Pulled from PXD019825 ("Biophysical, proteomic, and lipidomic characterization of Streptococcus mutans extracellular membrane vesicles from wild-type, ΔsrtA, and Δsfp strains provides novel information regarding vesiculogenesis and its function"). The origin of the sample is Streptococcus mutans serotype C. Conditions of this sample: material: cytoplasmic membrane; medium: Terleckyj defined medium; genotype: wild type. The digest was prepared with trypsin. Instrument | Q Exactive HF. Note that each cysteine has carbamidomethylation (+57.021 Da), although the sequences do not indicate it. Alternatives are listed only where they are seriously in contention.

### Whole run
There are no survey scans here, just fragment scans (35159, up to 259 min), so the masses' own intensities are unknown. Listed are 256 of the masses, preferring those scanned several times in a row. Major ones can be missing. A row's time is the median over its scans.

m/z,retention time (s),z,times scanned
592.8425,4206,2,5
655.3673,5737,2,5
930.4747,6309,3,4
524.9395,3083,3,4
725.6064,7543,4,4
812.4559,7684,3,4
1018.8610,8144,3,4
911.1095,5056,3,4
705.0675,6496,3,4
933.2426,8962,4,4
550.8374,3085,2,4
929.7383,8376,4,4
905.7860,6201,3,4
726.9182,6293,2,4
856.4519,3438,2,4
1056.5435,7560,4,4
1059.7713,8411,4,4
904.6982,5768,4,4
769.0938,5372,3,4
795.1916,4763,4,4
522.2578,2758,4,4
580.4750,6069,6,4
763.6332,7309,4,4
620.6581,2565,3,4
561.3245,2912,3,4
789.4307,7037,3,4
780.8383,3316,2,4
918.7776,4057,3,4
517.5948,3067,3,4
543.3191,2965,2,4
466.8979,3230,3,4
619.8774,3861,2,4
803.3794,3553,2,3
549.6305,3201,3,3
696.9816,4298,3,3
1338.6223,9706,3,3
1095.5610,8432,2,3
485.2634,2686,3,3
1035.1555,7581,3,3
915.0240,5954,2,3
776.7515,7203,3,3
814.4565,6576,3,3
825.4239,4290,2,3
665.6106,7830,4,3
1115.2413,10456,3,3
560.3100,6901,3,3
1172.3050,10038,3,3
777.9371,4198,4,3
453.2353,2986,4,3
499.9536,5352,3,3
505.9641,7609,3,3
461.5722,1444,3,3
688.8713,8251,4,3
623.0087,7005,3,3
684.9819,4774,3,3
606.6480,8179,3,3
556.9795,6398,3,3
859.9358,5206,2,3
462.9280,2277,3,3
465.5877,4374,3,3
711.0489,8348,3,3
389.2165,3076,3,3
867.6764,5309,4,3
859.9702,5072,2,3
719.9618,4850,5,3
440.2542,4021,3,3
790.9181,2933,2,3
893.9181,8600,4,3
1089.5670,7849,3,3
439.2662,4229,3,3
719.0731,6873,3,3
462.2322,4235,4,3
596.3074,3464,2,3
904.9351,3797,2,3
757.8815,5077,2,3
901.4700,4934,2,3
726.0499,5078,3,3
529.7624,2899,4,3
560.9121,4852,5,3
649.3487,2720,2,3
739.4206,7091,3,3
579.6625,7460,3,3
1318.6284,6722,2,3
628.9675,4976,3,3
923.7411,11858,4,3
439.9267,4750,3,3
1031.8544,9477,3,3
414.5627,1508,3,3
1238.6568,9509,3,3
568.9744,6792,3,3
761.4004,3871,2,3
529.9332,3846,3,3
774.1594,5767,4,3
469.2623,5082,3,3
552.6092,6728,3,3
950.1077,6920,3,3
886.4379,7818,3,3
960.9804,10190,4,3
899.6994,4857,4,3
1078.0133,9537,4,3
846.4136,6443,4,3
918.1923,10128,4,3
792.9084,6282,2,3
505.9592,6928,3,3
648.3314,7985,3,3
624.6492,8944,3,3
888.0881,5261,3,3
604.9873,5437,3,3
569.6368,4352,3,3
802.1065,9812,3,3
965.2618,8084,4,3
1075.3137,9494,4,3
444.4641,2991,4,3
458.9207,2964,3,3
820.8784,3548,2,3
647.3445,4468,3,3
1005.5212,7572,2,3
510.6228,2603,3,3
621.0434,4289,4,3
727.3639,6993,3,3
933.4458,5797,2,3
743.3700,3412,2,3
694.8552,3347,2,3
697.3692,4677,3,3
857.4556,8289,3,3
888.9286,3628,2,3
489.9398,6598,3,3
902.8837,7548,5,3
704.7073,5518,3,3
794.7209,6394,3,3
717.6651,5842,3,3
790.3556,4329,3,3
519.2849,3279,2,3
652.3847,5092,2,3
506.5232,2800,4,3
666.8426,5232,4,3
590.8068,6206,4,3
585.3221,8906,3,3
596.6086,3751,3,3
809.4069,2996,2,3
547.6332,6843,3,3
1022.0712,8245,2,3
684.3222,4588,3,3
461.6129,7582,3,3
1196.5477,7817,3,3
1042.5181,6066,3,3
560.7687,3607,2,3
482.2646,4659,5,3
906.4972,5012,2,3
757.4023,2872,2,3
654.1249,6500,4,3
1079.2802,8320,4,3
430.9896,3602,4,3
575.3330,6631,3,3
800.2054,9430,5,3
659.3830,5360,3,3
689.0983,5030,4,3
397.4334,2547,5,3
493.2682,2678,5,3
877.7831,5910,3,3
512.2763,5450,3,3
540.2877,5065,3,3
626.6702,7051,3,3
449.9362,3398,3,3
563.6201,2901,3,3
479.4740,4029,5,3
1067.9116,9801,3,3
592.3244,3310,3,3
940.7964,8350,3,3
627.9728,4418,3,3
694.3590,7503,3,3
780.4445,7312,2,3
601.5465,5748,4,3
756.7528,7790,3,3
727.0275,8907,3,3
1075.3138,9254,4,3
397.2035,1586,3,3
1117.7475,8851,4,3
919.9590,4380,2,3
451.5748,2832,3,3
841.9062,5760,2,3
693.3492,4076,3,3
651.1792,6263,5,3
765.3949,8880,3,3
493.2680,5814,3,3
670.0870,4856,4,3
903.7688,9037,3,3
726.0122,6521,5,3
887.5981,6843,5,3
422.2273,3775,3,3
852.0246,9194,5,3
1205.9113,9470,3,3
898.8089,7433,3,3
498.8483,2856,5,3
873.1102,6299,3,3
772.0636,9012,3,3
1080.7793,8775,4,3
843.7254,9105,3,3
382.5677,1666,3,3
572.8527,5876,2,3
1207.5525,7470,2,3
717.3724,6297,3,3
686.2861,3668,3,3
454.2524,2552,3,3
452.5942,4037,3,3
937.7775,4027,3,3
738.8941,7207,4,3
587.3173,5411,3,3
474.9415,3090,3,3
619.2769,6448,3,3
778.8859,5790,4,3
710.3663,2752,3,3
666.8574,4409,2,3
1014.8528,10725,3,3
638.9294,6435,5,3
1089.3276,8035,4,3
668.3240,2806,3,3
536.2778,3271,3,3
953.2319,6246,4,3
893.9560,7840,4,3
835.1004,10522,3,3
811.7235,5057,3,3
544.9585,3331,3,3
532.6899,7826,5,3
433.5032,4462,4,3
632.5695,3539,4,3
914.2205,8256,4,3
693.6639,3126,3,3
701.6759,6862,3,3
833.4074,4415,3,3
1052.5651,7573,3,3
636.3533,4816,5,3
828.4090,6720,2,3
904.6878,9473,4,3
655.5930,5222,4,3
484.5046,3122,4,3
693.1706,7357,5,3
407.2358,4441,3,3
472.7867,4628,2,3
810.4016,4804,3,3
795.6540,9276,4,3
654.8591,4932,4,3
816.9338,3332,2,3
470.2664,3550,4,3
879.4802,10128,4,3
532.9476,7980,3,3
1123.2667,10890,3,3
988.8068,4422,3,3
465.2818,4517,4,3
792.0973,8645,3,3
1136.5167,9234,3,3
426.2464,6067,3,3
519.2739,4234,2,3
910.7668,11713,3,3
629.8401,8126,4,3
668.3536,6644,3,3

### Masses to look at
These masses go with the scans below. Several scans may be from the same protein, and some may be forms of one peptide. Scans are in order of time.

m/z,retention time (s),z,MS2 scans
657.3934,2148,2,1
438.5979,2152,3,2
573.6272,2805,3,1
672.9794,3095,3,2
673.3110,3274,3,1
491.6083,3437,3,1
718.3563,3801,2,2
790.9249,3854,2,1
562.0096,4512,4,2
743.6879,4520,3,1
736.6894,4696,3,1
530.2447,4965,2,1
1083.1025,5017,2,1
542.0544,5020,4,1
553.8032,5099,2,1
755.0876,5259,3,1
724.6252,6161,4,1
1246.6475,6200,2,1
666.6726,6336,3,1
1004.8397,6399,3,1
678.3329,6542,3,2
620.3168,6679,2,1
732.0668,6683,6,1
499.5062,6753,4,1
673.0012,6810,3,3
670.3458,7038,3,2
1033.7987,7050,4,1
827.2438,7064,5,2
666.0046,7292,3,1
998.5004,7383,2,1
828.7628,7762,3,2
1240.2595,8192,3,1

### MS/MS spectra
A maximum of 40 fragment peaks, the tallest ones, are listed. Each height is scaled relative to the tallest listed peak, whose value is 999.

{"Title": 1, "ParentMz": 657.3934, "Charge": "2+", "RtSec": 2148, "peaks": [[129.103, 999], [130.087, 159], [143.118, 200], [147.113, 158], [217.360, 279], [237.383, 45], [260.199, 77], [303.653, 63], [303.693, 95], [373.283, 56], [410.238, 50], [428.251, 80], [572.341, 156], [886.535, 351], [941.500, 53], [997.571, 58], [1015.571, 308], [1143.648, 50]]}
Assigned peaks:
mz,ion
147.113,y1 +K
260.199,y2 +I
373.283,y3 +L
886.535,y9
1015.571,y10 +E
572.341,y11++ +K
428.251,b4
941.500,b10
129.103,y1-H2O
130.087,y1-NH3
997.571,y10-H2O
410.238,b4-H2O
143.118,a2
Peptide call: GIKEGAANSILIK, 99%
Protein: Enolase (eno, Q8DTS9)

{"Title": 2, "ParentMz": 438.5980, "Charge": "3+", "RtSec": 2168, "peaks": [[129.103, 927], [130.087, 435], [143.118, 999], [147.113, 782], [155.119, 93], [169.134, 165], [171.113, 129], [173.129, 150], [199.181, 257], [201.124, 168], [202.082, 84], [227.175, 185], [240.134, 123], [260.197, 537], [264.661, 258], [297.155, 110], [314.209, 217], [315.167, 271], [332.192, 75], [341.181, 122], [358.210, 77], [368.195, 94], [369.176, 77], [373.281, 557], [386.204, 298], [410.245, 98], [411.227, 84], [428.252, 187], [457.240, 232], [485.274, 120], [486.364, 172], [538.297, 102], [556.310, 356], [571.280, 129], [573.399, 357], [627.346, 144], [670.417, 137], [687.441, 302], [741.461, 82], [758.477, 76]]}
The same neutral mass as scan 1, in a different charge state and at about the same time. Shared peaks include scan 1's b4, y1, y2 and y3.
Assigned peaks:
mz,ion
147.113,y1 +K
260.197,y2 +I
373.281,y3 +L
486.364,y4 +I
573.399,y5 +S
687.441,y6 +N
758.477,y7 +A
171.113,b2 +GI
428.252,b4 +KE
485.274,b5 +G
556.310,b6 +A
627.346,b7 +A
129.103,y1-H2O
130.087,y1-NH3
670.417,y6-NH3
410.245,b4-H2O
411.227,b4-NH3
538.297,b6-H2O
143.118,a2
173.129,int(SI-CO)
199.181,int(IL-CO)
201.124,int(SI)
202.082,int(NS)
227.175,int(IL)
297.155,int(KEG-H2O)
314.209,int(SIL)
315.167,int(KEG)
386.204,int(KEGA)
Peptide call: GIKEGAANSILIK, 99%
Protein: Enolase (eno, Q8DTS9)

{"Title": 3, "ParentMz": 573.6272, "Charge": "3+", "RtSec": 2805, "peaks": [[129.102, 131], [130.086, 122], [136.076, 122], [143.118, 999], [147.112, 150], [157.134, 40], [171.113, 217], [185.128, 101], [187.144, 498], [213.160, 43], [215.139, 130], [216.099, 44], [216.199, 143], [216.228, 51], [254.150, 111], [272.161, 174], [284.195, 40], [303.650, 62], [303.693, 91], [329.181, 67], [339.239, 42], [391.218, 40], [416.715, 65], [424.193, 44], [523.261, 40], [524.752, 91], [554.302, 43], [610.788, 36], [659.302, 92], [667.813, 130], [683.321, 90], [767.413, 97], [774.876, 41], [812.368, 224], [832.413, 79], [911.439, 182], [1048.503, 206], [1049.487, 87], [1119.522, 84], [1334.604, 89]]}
Assigned peaks:
mz,ion
147.112,y1 +K
1048.503,y8
524.752,y8++
610.788,y10++ +AT
185.128,b2 +AL
129.102,y1-H2O
130.086,y1-NH3
157.134,a2
136.076,Y immonium
Peptide call: ALQSVATFDAYIYEK, 90%
Protein: Universal stress protein (IGS65_009305, A0AAX1K329)

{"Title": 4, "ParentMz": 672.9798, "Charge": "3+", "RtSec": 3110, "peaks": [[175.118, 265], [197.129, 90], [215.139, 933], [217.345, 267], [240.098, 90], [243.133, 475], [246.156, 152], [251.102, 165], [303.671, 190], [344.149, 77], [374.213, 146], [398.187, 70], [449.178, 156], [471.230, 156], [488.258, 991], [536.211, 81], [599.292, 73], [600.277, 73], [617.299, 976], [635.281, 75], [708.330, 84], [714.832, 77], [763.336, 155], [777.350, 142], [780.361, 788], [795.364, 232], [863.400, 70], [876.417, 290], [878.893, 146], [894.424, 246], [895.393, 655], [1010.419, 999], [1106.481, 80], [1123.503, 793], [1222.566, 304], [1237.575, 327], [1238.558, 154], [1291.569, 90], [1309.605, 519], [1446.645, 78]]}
Assigned peaks:
mz,ion
175.118,y1 +R
246.156,y2 +A
374.213,y3 +Q
488.258,y4 +N
617.299,y5 +E
780.361,y6 +Y
895.393,y7 +D
1010.419,y8 +D
1123.503,y9 +L
1222.566,y10 +V
1309.605,y11 +S
1446.645,y12 +H
635.281,y16+++
243.133,b2 +LE
708.330,b6
795.364,b7 +S
398.187,b7++
894.424,b8 +V
1237.575,b11 +LDD
471.230,y4-NH3
599.292,y5-H2O
600.277,y5-NH3
763.336,y6-NH3
1106.481,y9-NH3
714.832,y12-H2O++
878.893,y15-H2O++
777.350,b7-H2O
876.417,b8-H2O
215.139,a2
Peptide call: LEQEAHSVLDDYENQAR, 99%
Protein: Universal stress protein (IGS65_009305, A0AAX1K329)

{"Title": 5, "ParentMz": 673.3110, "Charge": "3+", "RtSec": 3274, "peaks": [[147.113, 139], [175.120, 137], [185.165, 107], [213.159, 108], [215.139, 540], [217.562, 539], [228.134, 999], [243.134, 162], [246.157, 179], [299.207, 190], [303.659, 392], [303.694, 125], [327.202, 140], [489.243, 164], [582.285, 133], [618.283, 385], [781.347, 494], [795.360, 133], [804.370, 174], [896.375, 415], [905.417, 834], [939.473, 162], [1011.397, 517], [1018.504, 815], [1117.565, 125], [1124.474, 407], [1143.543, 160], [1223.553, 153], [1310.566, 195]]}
Relative to scan 4, this peptide measures about 0.99 Da heavier. Shared peaks include that scan's b2, b7, y1 and y2. Moved by the same mass: scan 4's y4 to 489.243, y5 to 618.283, y6 to 781.347, y7 to 896.375, y8 to 1011.397.
Assigned peaks:
mz,ion
175.120,y1 +R
246.157,y2 +A
489.243,y4 +NQ(+0.98)
618.283,y5 +E
781.347,y6 +Y
896.375,y7 +D
1011.397,y8 +D
1124.474,y9 +L
1223.553,y10 +V
1310.566,y11 +S
243.134,b2 +LE
795.360,b7
215.139,a2
185.165,int(VL-CO)
213.159,int(VL)
Peptide call: LEQEAHSVLDDYENQ(+0.98)AR, 60%; LEQEAHSVLDDYEN(+0.98)QAR, 40%
Too few site-determining ions to place the modification firmly.
Protein: Universal stress protein (IGS65_009305, A0AAX1K329)

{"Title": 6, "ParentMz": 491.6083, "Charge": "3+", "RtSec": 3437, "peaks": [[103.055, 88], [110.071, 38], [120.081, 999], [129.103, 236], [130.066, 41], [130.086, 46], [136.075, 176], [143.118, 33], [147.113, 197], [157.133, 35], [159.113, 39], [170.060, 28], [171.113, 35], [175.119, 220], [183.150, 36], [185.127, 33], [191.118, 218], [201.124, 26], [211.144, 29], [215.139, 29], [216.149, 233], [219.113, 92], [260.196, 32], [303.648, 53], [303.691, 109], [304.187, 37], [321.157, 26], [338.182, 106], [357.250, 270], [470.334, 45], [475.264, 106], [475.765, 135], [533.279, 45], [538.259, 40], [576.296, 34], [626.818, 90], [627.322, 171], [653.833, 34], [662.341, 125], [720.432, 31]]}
Assigned peaks:
mz,ion
147.113,y1 +K
260.196,y2 +L
357.250,y3 +P
470.334,y4 +L
720.432,y6 +SY
185.127,b2 +LA
129.103,y1-H2O
130.086,y1-NH3
157.133,a2
136.075,Y immonium
Peptide call: LAQGAPTNSYLPLK, 90%
Protein: Protein translocase subunit SecY (secY, A0AAX1K0Z6)

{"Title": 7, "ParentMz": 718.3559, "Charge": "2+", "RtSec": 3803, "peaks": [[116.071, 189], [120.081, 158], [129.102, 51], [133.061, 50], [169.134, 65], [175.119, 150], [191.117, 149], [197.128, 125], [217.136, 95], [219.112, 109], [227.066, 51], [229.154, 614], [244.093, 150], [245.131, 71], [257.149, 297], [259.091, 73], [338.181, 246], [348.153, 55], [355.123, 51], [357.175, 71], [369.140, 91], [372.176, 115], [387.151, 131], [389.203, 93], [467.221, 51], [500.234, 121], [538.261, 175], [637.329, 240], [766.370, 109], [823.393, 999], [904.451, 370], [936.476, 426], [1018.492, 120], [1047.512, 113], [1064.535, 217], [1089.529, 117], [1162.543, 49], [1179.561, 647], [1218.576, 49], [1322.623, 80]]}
Assigned peaks:
mz,ion
175.119,y1 +R
338.181,y2 +Y
467.221,y3 +E
538.261,y4 +A
637.329,y5 +V
766.370,y6 +E
823.393,y7 +G
936.476,y8 +L
1064.535,y9 +Q
1179.561,y10 +D
1322.623,y11 +E(+14.02)
257.149,b2 +IE(+14.02)
372.176,b3 +D
500.234,b4 +Q
1047.512,y9-NH3
1162.543,y10-NH3
229.154,a2
244.093,int(DQ)
259.091,int(E(+14.02)D)
357.175,int(DQL)
369.140,int(E(+14.02)DQ-H2O)
387.151,int(E(+14.02)DQ)
Peptide call: IE(+14.02)DQLGEVAEYR, 90%
Protein: Enolase (eno, Q8DTS9)

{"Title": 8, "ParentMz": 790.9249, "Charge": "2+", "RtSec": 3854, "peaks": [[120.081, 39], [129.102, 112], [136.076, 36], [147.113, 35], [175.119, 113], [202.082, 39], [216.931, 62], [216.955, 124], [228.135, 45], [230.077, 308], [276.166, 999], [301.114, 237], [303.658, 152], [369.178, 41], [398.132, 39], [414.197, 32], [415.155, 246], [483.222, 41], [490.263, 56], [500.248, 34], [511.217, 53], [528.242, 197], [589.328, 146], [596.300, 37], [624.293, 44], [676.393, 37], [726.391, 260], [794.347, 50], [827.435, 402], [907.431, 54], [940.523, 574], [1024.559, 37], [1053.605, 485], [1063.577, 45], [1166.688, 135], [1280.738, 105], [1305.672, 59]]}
Assigned peaks:
mz,ion
175.119,y1 +R
276.166,y2 +T
490.263,y4 +VD
589.328,y5 +V
726.391,y6 +H
827.435,y7 +T
940.523,y8 +L
1053.605,y9 +L
1166.688,y10 +L
1280.738,y11 +N
676.393,y12++ +A
230.077,b2 +ND
301.114,b3 +A
415.155,b4 +N
528.242,b5 +L
1305.672,b12
398.132,b4-NH3
511.217,b5-NH3
624.293,b6-NH3
202.082,a2
500.248,a5
228.135,int(NL)
414.197,int(DANL)
Peptide call: NDANLLLTHVVDTR, 99%
Protein: Universal stress protein (IGS65_009305, A0AAX1K329)

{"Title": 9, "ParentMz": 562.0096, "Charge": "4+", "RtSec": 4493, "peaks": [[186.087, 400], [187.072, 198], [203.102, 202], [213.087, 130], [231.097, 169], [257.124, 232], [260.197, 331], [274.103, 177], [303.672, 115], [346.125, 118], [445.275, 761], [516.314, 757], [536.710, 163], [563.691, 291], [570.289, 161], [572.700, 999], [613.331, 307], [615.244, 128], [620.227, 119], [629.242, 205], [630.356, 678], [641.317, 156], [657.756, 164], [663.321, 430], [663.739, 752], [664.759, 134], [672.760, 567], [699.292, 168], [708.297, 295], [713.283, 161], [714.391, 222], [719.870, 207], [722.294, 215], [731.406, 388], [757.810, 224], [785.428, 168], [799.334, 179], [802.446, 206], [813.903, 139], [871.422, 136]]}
Assigned peaks:
mz,ion
260.197,y2 +IK
445.275,y4 +GQ
516.314,y5 +A
630.356,y6 +N
731.406,y7 +T
802.446,y8 +A
663.321,y13++
719.870,y14++ +I
813.903,y16++ +ST
871.422,y17++ +D
274.103,b3 +SGE
613.331,y6-NH3
186.087,int(NA)
187.072,int(GE)
203.102,int(ET-CO)
213.087,int(ET-H2O)
231.097,int(ET)
257.124,int(AGQ)
346.125,int(TED)
Peptide call: SGETEDSTIADISVATNAGQIK + a calcium ion in place of two protons (+37.947 Da) (site open), 90%
Protein: Enolase (eno, Q8DTS9)

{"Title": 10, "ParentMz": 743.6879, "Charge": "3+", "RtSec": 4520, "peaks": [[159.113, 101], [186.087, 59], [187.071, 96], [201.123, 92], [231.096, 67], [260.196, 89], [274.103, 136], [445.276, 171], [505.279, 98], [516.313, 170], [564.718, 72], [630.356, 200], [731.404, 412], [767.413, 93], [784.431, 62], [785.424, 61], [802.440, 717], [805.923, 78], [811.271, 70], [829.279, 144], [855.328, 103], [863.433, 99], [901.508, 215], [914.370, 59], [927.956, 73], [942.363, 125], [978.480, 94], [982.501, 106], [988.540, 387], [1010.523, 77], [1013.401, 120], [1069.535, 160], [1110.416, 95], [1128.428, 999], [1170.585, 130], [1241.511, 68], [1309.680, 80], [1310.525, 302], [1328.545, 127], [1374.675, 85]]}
Assigned peaks: none made
Peptide call: no peptide assigned

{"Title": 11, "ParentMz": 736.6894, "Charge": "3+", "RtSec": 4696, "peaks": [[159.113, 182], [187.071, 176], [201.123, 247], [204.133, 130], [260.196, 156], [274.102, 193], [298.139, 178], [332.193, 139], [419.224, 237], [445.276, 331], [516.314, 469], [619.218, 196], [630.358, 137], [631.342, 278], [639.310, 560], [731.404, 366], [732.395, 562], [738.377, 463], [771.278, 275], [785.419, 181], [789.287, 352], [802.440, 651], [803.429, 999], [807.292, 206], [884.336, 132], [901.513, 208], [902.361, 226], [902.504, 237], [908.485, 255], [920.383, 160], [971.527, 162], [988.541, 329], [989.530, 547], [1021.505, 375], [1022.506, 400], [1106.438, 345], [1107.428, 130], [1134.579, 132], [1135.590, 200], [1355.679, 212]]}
Against scan 9, the neutral mass is about 36.96 Da lighter. Recurring here: scan 9's b3, y2, y4 and y5.
Assigned peaks:
mz,ion
260.196,y2 +IK
445.276,y4 +GQ
516.314,y5 +A
631.342,y6 +N(+0.98)
732.395,y7 +T
803.429,y8 +A
902.504,y9 +V
989.530,y10 +S
274.102,b3 +SGE
619.218,b6 +TED
807.292,b8 +ST
920.383,b9 +I
1106.438,b11 +AD
785.419,y8-H2O
971.527,y10-H2O
789.287,b8-H2O
902.361,b9-H2O
187.071,int(GE)
201.123,int(IS)
Peptide call: SGETEDSTIADISVATN(+0.98)AGQIK, 55%; SGETEDSTIADISVATNAGQIK isolated at M+1, 25%; something else, 20%
Either deamidation, or the instrument picked a heavier isotope.
Protein: Enolase (eno, Q8DTS9), if the peptide is right

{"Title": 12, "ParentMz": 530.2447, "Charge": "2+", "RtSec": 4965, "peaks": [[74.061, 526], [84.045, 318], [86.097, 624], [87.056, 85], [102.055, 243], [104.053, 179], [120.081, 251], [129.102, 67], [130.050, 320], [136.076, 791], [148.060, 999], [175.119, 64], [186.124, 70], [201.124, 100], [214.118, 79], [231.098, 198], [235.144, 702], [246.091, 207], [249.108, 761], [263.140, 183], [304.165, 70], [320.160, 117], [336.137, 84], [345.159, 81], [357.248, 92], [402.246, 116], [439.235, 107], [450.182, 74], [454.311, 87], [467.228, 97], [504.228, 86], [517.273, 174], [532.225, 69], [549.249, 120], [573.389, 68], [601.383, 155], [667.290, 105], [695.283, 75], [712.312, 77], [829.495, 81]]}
Assigned peaks:
mz,ion
148.060,y1 +E
249.108,y2 +T
263.140,b2 +YV
320.160,b3 +G
467.228,b4 +F
712.312,b6 +MN
130.050,y1-H2O
231.098,y2-H2O
695.283,b6-NH3
235.144,a2
439.235,a4
186.124,int(NV-CO)
201.124,int(VT)
214.118,int(NV)
246.091,int(MN)
304.165,int(VGF)
336.137,int(GFM)
345.159,int(MNV)
450.182,int(GFMN)
74.061,T immonium
84.045,E-H2O immonium
87.056,N immonium
102.055,E immonium
104.053,M immonium
120.081,F immonium
136.076,Y immonium
Peptide call: YVGFMNVTE, 99%
Protein: Protein translocase subunit SecY (secY, A0AAX1K0Z6)

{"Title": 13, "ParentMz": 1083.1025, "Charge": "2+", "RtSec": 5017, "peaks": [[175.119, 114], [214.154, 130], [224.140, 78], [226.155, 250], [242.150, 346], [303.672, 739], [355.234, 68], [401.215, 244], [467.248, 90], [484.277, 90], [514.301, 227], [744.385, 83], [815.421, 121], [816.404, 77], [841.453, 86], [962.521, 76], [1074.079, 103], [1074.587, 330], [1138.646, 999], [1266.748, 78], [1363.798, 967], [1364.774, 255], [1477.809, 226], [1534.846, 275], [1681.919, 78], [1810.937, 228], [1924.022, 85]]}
Assigned peaks:
mz,ion
175.119,y1 +R
401.215,y3 +PE
514.301,y4 +I
744.385,y6 +TE
815.421,y7 +A
1138.646,y10 +PLL
1266.748,y11 +K
1363.798,y12 +P
1477.809,y13 +N
1534.846,y14 +G
1681.919,y15 +F
841.453,y15++
1810.937,y16 +E
1924.022,y17 +I
962.521,y17++
242.150,b2 +QI
355.234,b3 +I
484.277,b4 +E
224.140,b2-H2O
467.248,b4-NH3
214.154,a2
1074.079,precursor-H2O++
1074.587,precursor-NH3++
226.155,int(PK)
Peptide call: QIIEFGNPKPLLATEIPER, 99%
Protein: Universal stress protein (IGS65_009305, A0AAX1K329)

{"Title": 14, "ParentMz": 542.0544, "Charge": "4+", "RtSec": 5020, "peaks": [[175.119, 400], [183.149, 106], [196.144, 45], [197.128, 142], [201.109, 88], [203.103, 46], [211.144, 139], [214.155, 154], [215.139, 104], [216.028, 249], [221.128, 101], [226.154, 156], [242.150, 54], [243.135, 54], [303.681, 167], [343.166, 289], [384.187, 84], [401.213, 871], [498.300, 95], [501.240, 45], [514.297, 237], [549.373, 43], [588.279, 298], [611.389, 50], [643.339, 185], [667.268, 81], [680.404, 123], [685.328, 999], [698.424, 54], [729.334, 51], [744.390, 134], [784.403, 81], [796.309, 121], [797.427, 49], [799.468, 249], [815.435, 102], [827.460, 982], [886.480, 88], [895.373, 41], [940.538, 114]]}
The same neutral mass as scan 13, at another charge and at about the same time. The peaks in common include scan 13's b2, y1, y3, y4, y6 and y7.
Assigned peaks:
mz,ion
175.119,y1 +R
401.213,y3 +PE
201.109,y3++
514.297,y4 +I
643.339,y5 +E
744.390,y6 +T
815.435,y7 +A
242.150,b2 +QI
384.187,y3-NH3
784.403,b7-H2O
214.155,a2
549.373,int(PKPLL)
Peptide call: QIIEFGNPKPLLATEIPER, 90%
Protein: Universal stress protein (IGS65_009305, A0AAX1K329)

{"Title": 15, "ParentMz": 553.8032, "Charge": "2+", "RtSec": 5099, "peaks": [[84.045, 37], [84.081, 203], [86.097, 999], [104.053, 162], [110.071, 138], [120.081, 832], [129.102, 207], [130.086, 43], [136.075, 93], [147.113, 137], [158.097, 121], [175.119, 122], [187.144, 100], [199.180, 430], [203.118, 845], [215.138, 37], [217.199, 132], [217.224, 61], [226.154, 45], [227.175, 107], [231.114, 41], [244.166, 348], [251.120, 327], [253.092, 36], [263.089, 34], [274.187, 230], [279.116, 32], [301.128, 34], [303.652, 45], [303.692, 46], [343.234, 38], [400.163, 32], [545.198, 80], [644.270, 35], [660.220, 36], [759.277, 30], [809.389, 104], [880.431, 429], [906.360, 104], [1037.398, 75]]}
Assigned peaks:
mz,ion
175.119,y1 +R
274.187,y2 +V
809.389,y6
880.431,y7 +A
227.175,b2 +LI
199.180,a2
86.097,L/I immonium
120.081,F immonium
Peptide call: LIASFWDVR, 98%
Protein: ABC transporter ATP-binding protein (IGS65_002475, A0AAX1K4R3)

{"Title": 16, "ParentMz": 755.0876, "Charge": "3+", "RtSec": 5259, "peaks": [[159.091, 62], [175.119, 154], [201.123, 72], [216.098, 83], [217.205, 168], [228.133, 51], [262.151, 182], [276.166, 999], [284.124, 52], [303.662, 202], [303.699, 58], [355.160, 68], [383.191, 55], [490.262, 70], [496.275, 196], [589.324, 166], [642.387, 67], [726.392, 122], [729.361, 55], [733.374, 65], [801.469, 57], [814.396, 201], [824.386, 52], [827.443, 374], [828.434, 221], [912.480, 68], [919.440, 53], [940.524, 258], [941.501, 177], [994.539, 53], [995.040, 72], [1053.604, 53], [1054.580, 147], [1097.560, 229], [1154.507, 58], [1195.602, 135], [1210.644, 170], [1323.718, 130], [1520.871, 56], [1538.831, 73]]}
Against scan 8, the neutral mass is about 682.41 Da heavier. The peaks in common include scan 8's y1, y2, y4, y5, y6, y7, y8 and y9. Moved by the same mass: scan 8's b2 to 912.480 (b9 here), b4 to 1097.560 (b11 here), b5 to 1210.644 (b12 here).
Assigned peaks:
mz,ion
175.119,y1 +R
276.166,y2 +T
490.262,y4 +VD
589.324,y5 +V
726.392,y6 +H
827.443,y7 +T
940.524,y8 +L
1053.604,y9 +L
912.480,b9
1097.560,b11 +AN
1210.644,b12 +L
1323.718,b13 +L
994.539,b19++
1520.871,b15-NH3
228.133,int(NL)
995.040,b19++ M+1
Peptide call: GVSVALRNDANLLLTHVVDTR, 99%
Protein: Universal stress protein (IGS65_009305, A0AAX1K329)

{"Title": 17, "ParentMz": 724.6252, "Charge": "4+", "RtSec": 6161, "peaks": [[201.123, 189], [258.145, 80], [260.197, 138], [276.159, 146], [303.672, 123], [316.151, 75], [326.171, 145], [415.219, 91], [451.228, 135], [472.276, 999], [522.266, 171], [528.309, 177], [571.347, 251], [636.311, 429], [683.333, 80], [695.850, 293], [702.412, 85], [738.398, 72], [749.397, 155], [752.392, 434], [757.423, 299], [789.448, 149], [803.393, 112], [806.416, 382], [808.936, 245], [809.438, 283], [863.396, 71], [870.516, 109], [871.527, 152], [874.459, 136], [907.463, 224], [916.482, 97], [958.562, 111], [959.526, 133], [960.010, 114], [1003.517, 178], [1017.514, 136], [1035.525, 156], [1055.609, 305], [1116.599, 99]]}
Assigned peaks:
mz,ion
451.228,y3 +FER
522.266,y4 +A
636.311,y5 +N
749.397,y6 +L
806.416,y7 +G
907.463,y8 +T
1035.525,y10 +GA
415.219,b4
528.309,b5 +I
695.850,b12++
752.392,b13++ +L
808.936,b14++ +I
874.459,b15++ +M
1017.514,y10-H2O
809.438,b14++ M+1
Peptide call: LATEIPEREHVDLIMLGATGLNAFER, 90%
Protein: Universal stress protein (IGS65_009305, A0AAX1K329)

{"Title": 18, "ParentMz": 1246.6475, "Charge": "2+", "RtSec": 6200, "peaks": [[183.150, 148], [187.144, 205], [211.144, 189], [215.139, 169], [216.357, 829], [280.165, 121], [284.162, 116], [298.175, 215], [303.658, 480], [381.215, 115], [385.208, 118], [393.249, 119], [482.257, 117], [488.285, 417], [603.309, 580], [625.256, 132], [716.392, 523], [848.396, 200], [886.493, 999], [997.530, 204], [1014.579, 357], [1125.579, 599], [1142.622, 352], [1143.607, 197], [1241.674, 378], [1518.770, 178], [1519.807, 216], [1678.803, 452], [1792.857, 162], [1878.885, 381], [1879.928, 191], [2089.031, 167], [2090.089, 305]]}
Assigned peaks:
mz,ion
488.285,y4
603.309,y5 +D
716.392,y6 +I
886.493,y8 +GI
1142.622,y10 +QQ
1241.674,y11 +V
1518.770,y13 +NY
1678.803,y14 +C
215.139,b2 +LT
997.530,y9-NH3
1125.579,y10-NH3
284.162,b3-H2O
385.208,b4-H2O
482.257,b5-H2O
187.144,a2
183.150,int(PL-CO)
211.144,int(PL)
280.165,int(PLS-H2O)
298.175,int(PLS)
Peptide call: LTSTPLSLCNYVQQGIIDNNIK isolated at M+1, 90%
Protein: VTC domain-containing protein (SMU_1945, Q8DS84)

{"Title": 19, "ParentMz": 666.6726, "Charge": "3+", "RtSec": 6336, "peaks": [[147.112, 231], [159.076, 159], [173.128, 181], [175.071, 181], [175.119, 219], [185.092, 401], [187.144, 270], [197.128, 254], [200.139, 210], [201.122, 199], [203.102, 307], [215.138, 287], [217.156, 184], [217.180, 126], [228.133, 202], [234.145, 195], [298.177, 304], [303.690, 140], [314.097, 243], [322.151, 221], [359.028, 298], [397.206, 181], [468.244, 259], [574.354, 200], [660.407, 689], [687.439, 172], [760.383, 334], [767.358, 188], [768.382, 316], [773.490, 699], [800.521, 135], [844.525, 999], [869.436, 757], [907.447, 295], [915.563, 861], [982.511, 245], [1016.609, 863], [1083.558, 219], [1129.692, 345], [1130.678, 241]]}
Assigned peaks:
mz,ion
147.112,y1 +K
228.133,b2 +NI
200.139,a2
Peptide call: NILVAIDGSYESELAFEK, 60%; something else, 40%
Protein: Universal stress protein (IGS65_009305, A0AAX1K329), if the peptide is right

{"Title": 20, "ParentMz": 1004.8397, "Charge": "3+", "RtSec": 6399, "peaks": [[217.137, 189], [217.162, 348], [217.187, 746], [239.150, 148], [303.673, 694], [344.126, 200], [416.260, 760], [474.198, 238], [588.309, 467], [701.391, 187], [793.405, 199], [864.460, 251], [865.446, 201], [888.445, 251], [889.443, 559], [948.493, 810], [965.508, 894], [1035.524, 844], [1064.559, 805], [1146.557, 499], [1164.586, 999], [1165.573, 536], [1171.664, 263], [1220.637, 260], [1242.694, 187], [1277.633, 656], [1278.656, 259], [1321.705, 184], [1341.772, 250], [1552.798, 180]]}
Assigned peaks: none made
Peptide call: none found

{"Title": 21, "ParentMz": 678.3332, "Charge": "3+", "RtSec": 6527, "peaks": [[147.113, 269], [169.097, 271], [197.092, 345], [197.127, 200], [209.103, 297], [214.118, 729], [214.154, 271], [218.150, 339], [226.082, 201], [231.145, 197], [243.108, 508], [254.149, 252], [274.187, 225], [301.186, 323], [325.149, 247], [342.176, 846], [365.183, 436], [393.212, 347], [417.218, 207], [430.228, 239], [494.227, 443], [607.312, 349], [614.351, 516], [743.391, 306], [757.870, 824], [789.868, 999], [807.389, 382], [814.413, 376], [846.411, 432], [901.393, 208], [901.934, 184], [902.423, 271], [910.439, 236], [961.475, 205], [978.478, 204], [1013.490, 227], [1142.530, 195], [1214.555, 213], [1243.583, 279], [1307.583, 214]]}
Assigned peaks:
mz,ion
147.113,y1 +K
218.150,y2 +A
365.183,y3 +M(+15.99)
494.227,y4 +E
607.312,y5 +I
807.389,y7 +EA
1307.583,y11
789.868,y14++ +GTL
846.411,y15++ +I
910.439,y16++ +Q
214.118,b2 +VN
342.176,b3 +Q
978.478,b9
301.186,y3-CH4SO
430.228,y4-CH4SO
614.351,y6-CH4SO
743.391,y7-CH4SO
1142.530,y10-CH4SO
1243.583,y11-CH4SO
757.870,y14-CH4SO++
814.413,y15-CH4SO++
901.934,y16-NH3++
197.092,b2-NH3
325.149,b3-NH3
243.108,int(NQ)
Peptide call: VNQIGTLTETFEAIEM(+15.99)AK, carrying a sodium ion in place of a proton (+21.982 Da) at an undetermined site, 90%
Protein: Enolase (eno, Q8DTS9)

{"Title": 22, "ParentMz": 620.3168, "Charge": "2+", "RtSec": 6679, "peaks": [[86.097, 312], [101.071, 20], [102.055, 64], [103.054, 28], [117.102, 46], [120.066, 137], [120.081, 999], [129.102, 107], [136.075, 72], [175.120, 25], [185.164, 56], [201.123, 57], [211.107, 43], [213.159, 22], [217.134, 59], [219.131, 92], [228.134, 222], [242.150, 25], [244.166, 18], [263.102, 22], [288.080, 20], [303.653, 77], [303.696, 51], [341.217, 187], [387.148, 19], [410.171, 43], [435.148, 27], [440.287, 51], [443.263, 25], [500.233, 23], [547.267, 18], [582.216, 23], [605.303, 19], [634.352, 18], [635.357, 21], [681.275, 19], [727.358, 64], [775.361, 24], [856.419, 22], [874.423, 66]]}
Assigned peaks:
mz,ion
120.066,y1 +T
219.131,y2 +V
228.134,b2 +VQ
341.217,b3 +L
440.287,b4 +V
727.358,b7 +GDD
874.423,b8 +F
102.055,y1-H2O
201.123,y2-H2O
211.107,b2-NH3
856.419,b8-H2O
185.164,int(LV-CO)
213.159,int(LV)
242.150,int(QL)
263.102,int(DF)
288.080,int(GDD)
387.148,int(VGDD)
410.171,int(DFF)
435.148,int(GDDF)
86.097,L/I immonium
101.071,Q immonium
120.081,F immonium
Peptide call: VQLVGDDFFVT, 99%
Protein: Enolase (eno, Q8DTS9)

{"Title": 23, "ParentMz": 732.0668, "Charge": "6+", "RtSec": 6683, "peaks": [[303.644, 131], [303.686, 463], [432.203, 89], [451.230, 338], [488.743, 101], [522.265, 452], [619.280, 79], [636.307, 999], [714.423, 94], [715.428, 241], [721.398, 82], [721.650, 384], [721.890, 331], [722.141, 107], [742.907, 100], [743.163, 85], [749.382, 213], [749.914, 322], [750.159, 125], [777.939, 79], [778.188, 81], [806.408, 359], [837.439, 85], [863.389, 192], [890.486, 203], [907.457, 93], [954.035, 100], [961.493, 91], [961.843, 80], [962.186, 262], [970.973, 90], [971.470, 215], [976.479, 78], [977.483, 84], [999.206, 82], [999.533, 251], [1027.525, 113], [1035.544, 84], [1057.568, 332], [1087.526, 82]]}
Relative to scan 17, the neutral mass is about 1491.89 Da heavier. Shared peaks include that scan's y3, y4, y5, y6, y7 and y8.
Assigned peaks:
mz,ion
451.230,y3 +FER
522.265,y4 +A
636.307,y5 +N
749.382,y6 +L
806.408,y7 +G
907.457,y8 +T
1057.568,b9
954.035,b17++
999.206,b26+++
619.280,y5-NH3
999.533,b26+++ M+1
Peptide call: VRQIIEFGNPKPLLATEIPEREHVDLIMLGATGLNAFER, 60%; something else, 40%
Protein: Universal stress protein (IGS65_009305, A0AAX1K329), if the peptide is right

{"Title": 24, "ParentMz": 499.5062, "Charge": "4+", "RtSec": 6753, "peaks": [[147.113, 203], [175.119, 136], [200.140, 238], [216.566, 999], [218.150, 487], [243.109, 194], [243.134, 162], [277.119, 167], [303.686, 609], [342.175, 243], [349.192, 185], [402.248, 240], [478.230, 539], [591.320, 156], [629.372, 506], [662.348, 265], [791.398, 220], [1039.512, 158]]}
Compared with scan 21, the neutral mass is about 37.98 Da lighter. Recurring here: that scan's b3, y1 and y2.
Assigned peaks:
mz,ion
147.113,y1 +K
218.150,y2 +A
349.192,y3 +M
478.230,y4 +E
591.320,y5 +I
662.348,y6 +A
791.398,y7 +E
1039.512,y9 +TF
342.175,b3 +VNQ
200.140,y2-H2O
243.109,int(NQ)
243.134,int(IE)
277.119,int(FE)
Peptide call: VNQIGTLTETFEAIEMAK, 99%
Protein: Enolase (eno, Q8DTS9)

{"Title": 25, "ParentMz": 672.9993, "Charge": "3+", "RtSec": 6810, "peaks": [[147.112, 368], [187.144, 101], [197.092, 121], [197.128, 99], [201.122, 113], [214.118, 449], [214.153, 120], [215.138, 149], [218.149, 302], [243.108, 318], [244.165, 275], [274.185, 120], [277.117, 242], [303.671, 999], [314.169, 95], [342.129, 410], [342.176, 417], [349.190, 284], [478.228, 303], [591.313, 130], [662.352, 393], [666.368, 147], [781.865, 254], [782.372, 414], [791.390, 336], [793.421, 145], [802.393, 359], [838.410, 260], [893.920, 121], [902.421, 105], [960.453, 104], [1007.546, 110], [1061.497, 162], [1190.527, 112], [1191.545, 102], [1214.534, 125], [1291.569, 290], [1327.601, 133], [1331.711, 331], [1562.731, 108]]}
Compared with scan 21, this peptide measures about 16.00 Da lighter. The peaks in common include that scan's b2, b3, y1 and y2. Moved by the same mass, divided by the ion's charge: that scan's y3 to 349.190, y4 to 478.228, y5 to 591.313, y11 to 1291.569, y14++ to 781.865.
Assigned peaks:
mz,ion
147.112,y1 +K
218.149,y2 +A
349.190,y3 +M
478.228,y4 +E
591.313,y5 +I
662.352,y6 +A
960.453,y8 +FE(+21.98)
1061.497,y9 +T
1190.527,y10 +E
1291.569,y11 +T
1562.731,y14 +GTL
781.865,y14++
838.410,y15++ +I
214.118,b2 +VN
342.176,b3 +Q
201.122,y2-NH3
893.920,y16-NH3++
197.092,b2-NH3
187.144,int(TL-CO)
197.128,int(TL-H2O)
215.138,int(TL)
243.108,int(NQ)
314.169,int(AIE)
782.372,y14++ M+1
Peptide call: VNQIGTLTETFEAIEMAK, carrying a sodium ion in place of a proton (+21.982 Da) at an undetermined site, 90%
Protein: Enolase (eno, Q8DTS9)

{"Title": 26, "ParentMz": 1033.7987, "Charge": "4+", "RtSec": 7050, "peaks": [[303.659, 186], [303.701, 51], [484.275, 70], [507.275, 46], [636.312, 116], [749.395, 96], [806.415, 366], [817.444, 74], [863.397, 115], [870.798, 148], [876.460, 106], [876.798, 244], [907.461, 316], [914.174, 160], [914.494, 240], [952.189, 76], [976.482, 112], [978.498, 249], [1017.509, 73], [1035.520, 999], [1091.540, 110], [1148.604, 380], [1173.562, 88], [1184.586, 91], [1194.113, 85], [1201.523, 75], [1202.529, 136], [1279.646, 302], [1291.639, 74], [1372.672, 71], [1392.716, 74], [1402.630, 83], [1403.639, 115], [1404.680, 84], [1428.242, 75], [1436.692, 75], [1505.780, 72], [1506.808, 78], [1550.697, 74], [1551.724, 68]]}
Against scan 17, the neutral mass is about 1236.69 Da heavier. Shared peaks include scan 17's y5, y6, y7, y8 and y10.
Assigned peaks:
mz,ion
636.312,y5
749.395,y6 +L
806.415,y7 +G
907.461,y8 +T
978.498,y9 +A
1035.520,y10 +G
1148.604,y11 +L
1279.646,y12 +M
1392.716,y13 +I
484.275,b4
876.460,b23+++
1017.509,y10-H2O
817.444,b15-H2O++
876.798,b23+++ M+1
Peptide call: QIIEFGNPKPLLATEIPEREHVDLIMLGATGLNAFER, 90%
Protein: Universal stress protein (IGS65_009305, A0AAX1K329)

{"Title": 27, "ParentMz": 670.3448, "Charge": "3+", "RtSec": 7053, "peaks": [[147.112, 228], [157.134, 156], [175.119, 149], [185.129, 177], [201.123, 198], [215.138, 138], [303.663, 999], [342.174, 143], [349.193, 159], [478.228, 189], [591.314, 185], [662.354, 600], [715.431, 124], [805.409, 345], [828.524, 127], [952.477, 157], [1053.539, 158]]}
Compared with scan 24, the neutral mass is about 14.02 Da heavier. The peaks in common include scan 24's b3, y1, y3, y4, y5 and y6. Moved by the same mass: that scan's y7 to 805.409, y9 to 1053.539.
Assigned peaks:
mz,ion
147.112,y1 +K
349.193,y3 +MA
478.228,y4 +E
591.314,y5 +I
662.354,y6 +A
805.409,y7 +E(+14.02)
952.477,y8 +F
1053.539,y9 +T
342.174,b3 +VNQ
201.123,y2-NH3
157.134,int(AI-CO)
185.129,int(AI)
215.138,int(TL)
Peptide call: VNQIGTLTETFE(+14.02)AIEMAK, 90%
Protein: Enolase (eno, Q8DTS9)

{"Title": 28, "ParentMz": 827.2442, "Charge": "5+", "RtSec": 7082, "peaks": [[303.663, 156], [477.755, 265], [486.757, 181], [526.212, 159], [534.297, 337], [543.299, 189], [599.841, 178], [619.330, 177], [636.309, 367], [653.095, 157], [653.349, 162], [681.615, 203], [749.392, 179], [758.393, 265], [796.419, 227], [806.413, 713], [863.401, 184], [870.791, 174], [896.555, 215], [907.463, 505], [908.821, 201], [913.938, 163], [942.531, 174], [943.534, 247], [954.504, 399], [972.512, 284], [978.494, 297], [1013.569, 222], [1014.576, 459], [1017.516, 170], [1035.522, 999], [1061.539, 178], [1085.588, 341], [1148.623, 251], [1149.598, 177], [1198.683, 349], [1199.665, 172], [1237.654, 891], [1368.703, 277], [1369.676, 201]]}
The same neutral mass as scan 26, at another charge. The peaks in common include scan 26's y5, y6, y7, y8, y9 and y10.
Assigned peaks:
mz,ion
636.309,y5
749.392,y6 +L
806.413,y7 +G
907.463,y8 +T
978.494,y9 +A
1035.522,y10 +G
870.791,y23+++
1017.516,y10-H2O
Peptide call: QIIEFGNPKPLLATEIPEREHVDLIMLGATGLNAFER, 60%; something else, 40%
Protein: Universal stress protein (IGS65_009305, A0AAX1K329), if the peptide is right

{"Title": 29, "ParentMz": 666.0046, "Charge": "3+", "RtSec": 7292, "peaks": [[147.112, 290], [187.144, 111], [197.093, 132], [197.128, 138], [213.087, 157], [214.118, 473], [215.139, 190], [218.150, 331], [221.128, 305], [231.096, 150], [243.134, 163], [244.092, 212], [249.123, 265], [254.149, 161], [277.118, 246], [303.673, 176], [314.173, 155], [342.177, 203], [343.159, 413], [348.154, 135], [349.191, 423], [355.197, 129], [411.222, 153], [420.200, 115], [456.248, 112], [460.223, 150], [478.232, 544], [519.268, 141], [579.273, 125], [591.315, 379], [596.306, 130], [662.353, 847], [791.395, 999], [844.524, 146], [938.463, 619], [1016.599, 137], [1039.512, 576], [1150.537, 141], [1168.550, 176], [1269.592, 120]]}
Relative to scan 24, this peptide measures about 1.00 Da heavier. The peaks in common include that scan's y1, y2, y3, y4, y5, y6, y7 and y9.
Assigned peaks:
mz,ion
147.112,y1 +K
218.150,y2 +A
349.191,y3 +M
478.232,y4 +E
591.315,y5 +I
662.353,y6 +A
791.395,y7 +E
938.463,y8 +F
1039.512,y9 +T
1168.550,y10 +E
1269.592,y11 +T
214.118,b2 +VN
343.159,b3 +Q(+0.98)
456.248,b4 +I
460.223,y4-H2O
1150.537,y10-H2O
197.093,b2-NH3
596.306,b6-H2O
187.144,int(TL-CO)
197.128,int(TL-H2O)
213.087,int(TE-H2O)
215.139,int(TL)
221.128,int(TF-CO)
231.096,int(TE)
243.134,int(Q(+0.98)I)
244.092,int(NQ(+0.98))
249.123,int(TF)
277.118,int(FE)
314.173,int(EAI)
348.154,int(FEA)
Peptide call: VNQ(+0.98)IGTLTETFEAIEMAK, 95%
Protein: Enolase (eno, Q8DTS9)

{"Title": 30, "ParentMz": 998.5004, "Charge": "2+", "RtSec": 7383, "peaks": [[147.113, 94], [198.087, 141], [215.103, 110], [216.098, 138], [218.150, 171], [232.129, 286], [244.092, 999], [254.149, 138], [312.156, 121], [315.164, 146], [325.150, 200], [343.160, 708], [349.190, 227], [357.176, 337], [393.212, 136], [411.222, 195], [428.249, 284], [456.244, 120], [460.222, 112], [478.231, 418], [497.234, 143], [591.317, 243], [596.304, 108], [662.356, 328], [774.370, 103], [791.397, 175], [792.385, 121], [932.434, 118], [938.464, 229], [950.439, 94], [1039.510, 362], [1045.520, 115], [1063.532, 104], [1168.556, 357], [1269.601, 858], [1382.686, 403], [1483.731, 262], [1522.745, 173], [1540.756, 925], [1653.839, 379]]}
The same neutral mass as scan 29, in a different charge state, but 2 min later. A modification may sit on another residue here, which would move the fragments between the two sites. The peaks in common include that scan's y4, y5, y6, y7, y8, y9, y10 and y11.
Assigned peaks:
mz,ion
147.113,y1 +K
218.150,y2 +A
349.190,y3 +M
478.231,y4 +E
591.317,y5 +I
662.356,y6 +A
791.397,y7 +E
938.464,y8 +F
1039.510,y9 +T
1168.556,y10 +E
1269.601,y11 +T
1382.686,y12 +L
1483.731,y13 +T
1540.756,y14 +G
1653.839,y15 +I
215.103,b2 +VN(+0.98)
343.160,b3 +Q
456.244,b4 +I
460.222,y4-H2O
774.370,y7-NH3
1522.745,y14-H2O
325.150,b3-H2O
596.304,b6-H2O
315.164,a3
428.249,a4
216.098,int(N(+0.98)Q-CO)
244.092,int(N(+0.98)Q)
357.176,int(N(+0.98)QI)
Peptide call: VN(+0.98)QIGTLTETFEAIEMAK, 98%
Protein: Enolase (eno, Q8DTS9)

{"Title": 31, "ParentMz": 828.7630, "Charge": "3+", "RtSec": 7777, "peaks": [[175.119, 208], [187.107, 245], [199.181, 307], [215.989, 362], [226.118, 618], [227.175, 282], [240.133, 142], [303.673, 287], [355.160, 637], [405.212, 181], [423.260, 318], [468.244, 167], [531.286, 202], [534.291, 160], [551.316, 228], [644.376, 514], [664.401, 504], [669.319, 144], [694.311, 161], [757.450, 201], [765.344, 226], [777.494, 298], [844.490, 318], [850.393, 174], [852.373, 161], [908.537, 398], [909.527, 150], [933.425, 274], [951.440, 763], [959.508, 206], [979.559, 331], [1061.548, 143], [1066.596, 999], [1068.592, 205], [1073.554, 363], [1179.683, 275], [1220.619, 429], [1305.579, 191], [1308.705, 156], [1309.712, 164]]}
Assigned peaks:
mz,ion
175.119,y1 +R
531.286,y4 +ENI
644.376,y5 +L
757.450,y6 +I
844.490,y7 +S
959.508,y8 +D
1073.554,y9 +N
1220.619,y10 +F
227.175,b2 +LI
199.181,a2
Peptide call: LIAYVSQDNFLFNDSILENIR, 90%
Protein: ABC transporter ATP-binding protein (IGS65_002475, A0AAX1K4R3)

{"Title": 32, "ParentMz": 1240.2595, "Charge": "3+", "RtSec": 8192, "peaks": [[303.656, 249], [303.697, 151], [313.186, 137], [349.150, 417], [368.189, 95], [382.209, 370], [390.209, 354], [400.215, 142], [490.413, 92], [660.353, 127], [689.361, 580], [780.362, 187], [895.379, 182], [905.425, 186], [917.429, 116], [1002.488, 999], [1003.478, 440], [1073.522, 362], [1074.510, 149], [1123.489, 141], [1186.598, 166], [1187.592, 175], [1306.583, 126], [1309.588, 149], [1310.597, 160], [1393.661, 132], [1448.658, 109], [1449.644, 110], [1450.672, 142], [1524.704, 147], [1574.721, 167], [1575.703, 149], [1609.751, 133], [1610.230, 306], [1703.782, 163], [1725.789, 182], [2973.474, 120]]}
Assigned peaks:
mz,ion
780.362,y6
895.379,y7 +D
1123.489,y9 +LD
1309.588,y11 +SV
1073.522,y18++
1450.672,y24++
1574.721,y26++ +TF
1610.230,y27++ +A
313.186,b3 +ALQ
400.215,b4 +S
382.209,b4-H2O
1310.597,y11 M+1
Peptide call: ALQSVATFDAYIYEKLEQ(+0.98)EAHSVLDDYENQAR isolated at M+1, 80%; ALQSVATFDAYIYEKLEQEAHSVLDDYENQAR isolated at M+2, 10%
Either deamidation, or the instrument picked a heavier isotope.
Protein: Universal stress protein (IGS65_009305, A0AAX1K329)

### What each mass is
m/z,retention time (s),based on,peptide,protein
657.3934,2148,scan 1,GIKEGAANSILIK,eno
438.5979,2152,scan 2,GIKEGAANSILIK,eno
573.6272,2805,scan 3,ALQSVATFDAYIYEK,Universal stress protein (A0AAX1K329)
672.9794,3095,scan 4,LEQEAHSVLDDYENQAR,Universal stress protein (A0AAX1K329)
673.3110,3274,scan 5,LEQEAHSVLDDYENQ(+0.98)AR (site uncertain),Universal stress protein (A0AAX1K329)
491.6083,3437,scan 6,LAQGAPTNSYLPLK,secY
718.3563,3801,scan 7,IE(+14.02)DQLGEVAEYR,eno
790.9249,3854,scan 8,NDANLLLTHVVDTR,Universal stress protein (A0AAX1K329)
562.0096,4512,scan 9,"SGETEDSTIADISVATNAGQIK plus a calcium ion in place of two protons (+37.947 Da), site not determined",eno
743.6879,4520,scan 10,not assigned,-
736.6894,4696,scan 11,SGETEDSTIADISVATN(+0.98)AGQIK (uncertain),"eno, if the peptide is right"
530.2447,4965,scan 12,YVGFMNVTE,secY
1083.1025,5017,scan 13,QIIEFGNPKPLLATEIPER,Universal stress protein (A0AAX1K329)
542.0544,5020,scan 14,QIIEFGNPKPLLATEIPER,Universal stress protein (A0AAX1K329)
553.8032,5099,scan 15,LIASFWDVR,ABC transporter ATP-binding protein (A0AAX1K4R3)
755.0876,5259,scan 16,GVSVALRNDANLLLTHVVDTR,Universal stress protein (A0AAX1K329)
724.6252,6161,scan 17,LATEIPEREHVDLIMLGATGLNAFER,Universal stress protein (A0AAX1K329)
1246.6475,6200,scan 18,LTSTPLSLCNYVQQGIIDNNIK isolated at M+1,VTC domain-containing protein (Q8DS84)
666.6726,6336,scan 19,NILVAIDGSYESELAFEK (uncertain),"Universal stress protein (A0AAX1K329), if the peptide is right"
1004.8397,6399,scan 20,not assigned,-
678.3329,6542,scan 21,VNQIGTLTETFEAIEM(+15.99)AK with a sodium ion in place of a proton (+21.982 Da) (unlocalised),eno
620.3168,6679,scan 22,VQLVGDDFFVT,eno
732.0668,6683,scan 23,VRQIIEFGNPKPLLATEIPEREHVDLIMLGATGLNAFER (uncertain),"Universal stress protein (A0AAX1K329), if the peptide is right"
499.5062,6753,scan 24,VNQIGTLTETFEAIEMAK,eno
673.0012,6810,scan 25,"VNQIGTLTETFEAIEMAK plus a sodium ion in place of a proton (+21.982 Da), site not determined",eno
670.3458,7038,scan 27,VNQIGTLTETFE(+14.02)AIEMAK,eno
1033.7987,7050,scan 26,QIIEFGNPKPLLATEIPEREHVDLIMLGATGLNAFER,Universal stress protein (A0AAX1K329)
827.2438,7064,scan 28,QIIEFGNPKPLLATEIPEREHVDLIMLGATGLNAFER (uncertain),"Universal stress protein (A0AAX1K329), if the peptide is right"
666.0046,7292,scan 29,VNQ(+0.98)IGTLTETFEAIEMAK,eno
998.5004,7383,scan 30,VN(+0.98)QIGTLTETFEAIEMAK,eno
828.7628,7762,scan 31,LIAYVSQDNFLFNDSILENIR,ABC transporter ATP-binding protein (A0AAX1K4R3)
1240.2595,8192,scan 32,ALQSVATFDAYIYEKLEQ(+0.98)EAHSVLDDYENQAR isolated at M+1 (uncertain),Universal stress protein (A0AAX1K329)

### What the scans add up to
- Scans 1, 2, 7, 9, 21, 22, 24, 25, 27, 29 and 30: 5 peptides of Enolase (eno, Q8DTS9). These scans cover residues 311-321, 329-359, 371-392 and 411-422 of its 432 residues. Scan 11 may belong here too.
- Scans 3, 4, 5, 8, 13, 14, 16, 17, 26 and 32: 8 peptides of Universal stress protein (IGS65_009305, A0AAX1K329). These scans cover residues 24-76 and 85-121 of its 149 residues. Scans 19, 23 and 28 may belong here too.
- Scans 6 and 12: 2 peptides of Protein translocase subunit SecY (secY, A0AAX1K0Z6). These scans cover residues 250-263 and 426-434 of its 434 residues.
- Scans 15 and 31: 2 peptides of ABC transporter ATP-binding protein (IGS65_002475, A0AAX1K4R3). These scans cover residues 382-390 and 412-432 of its 590 residues.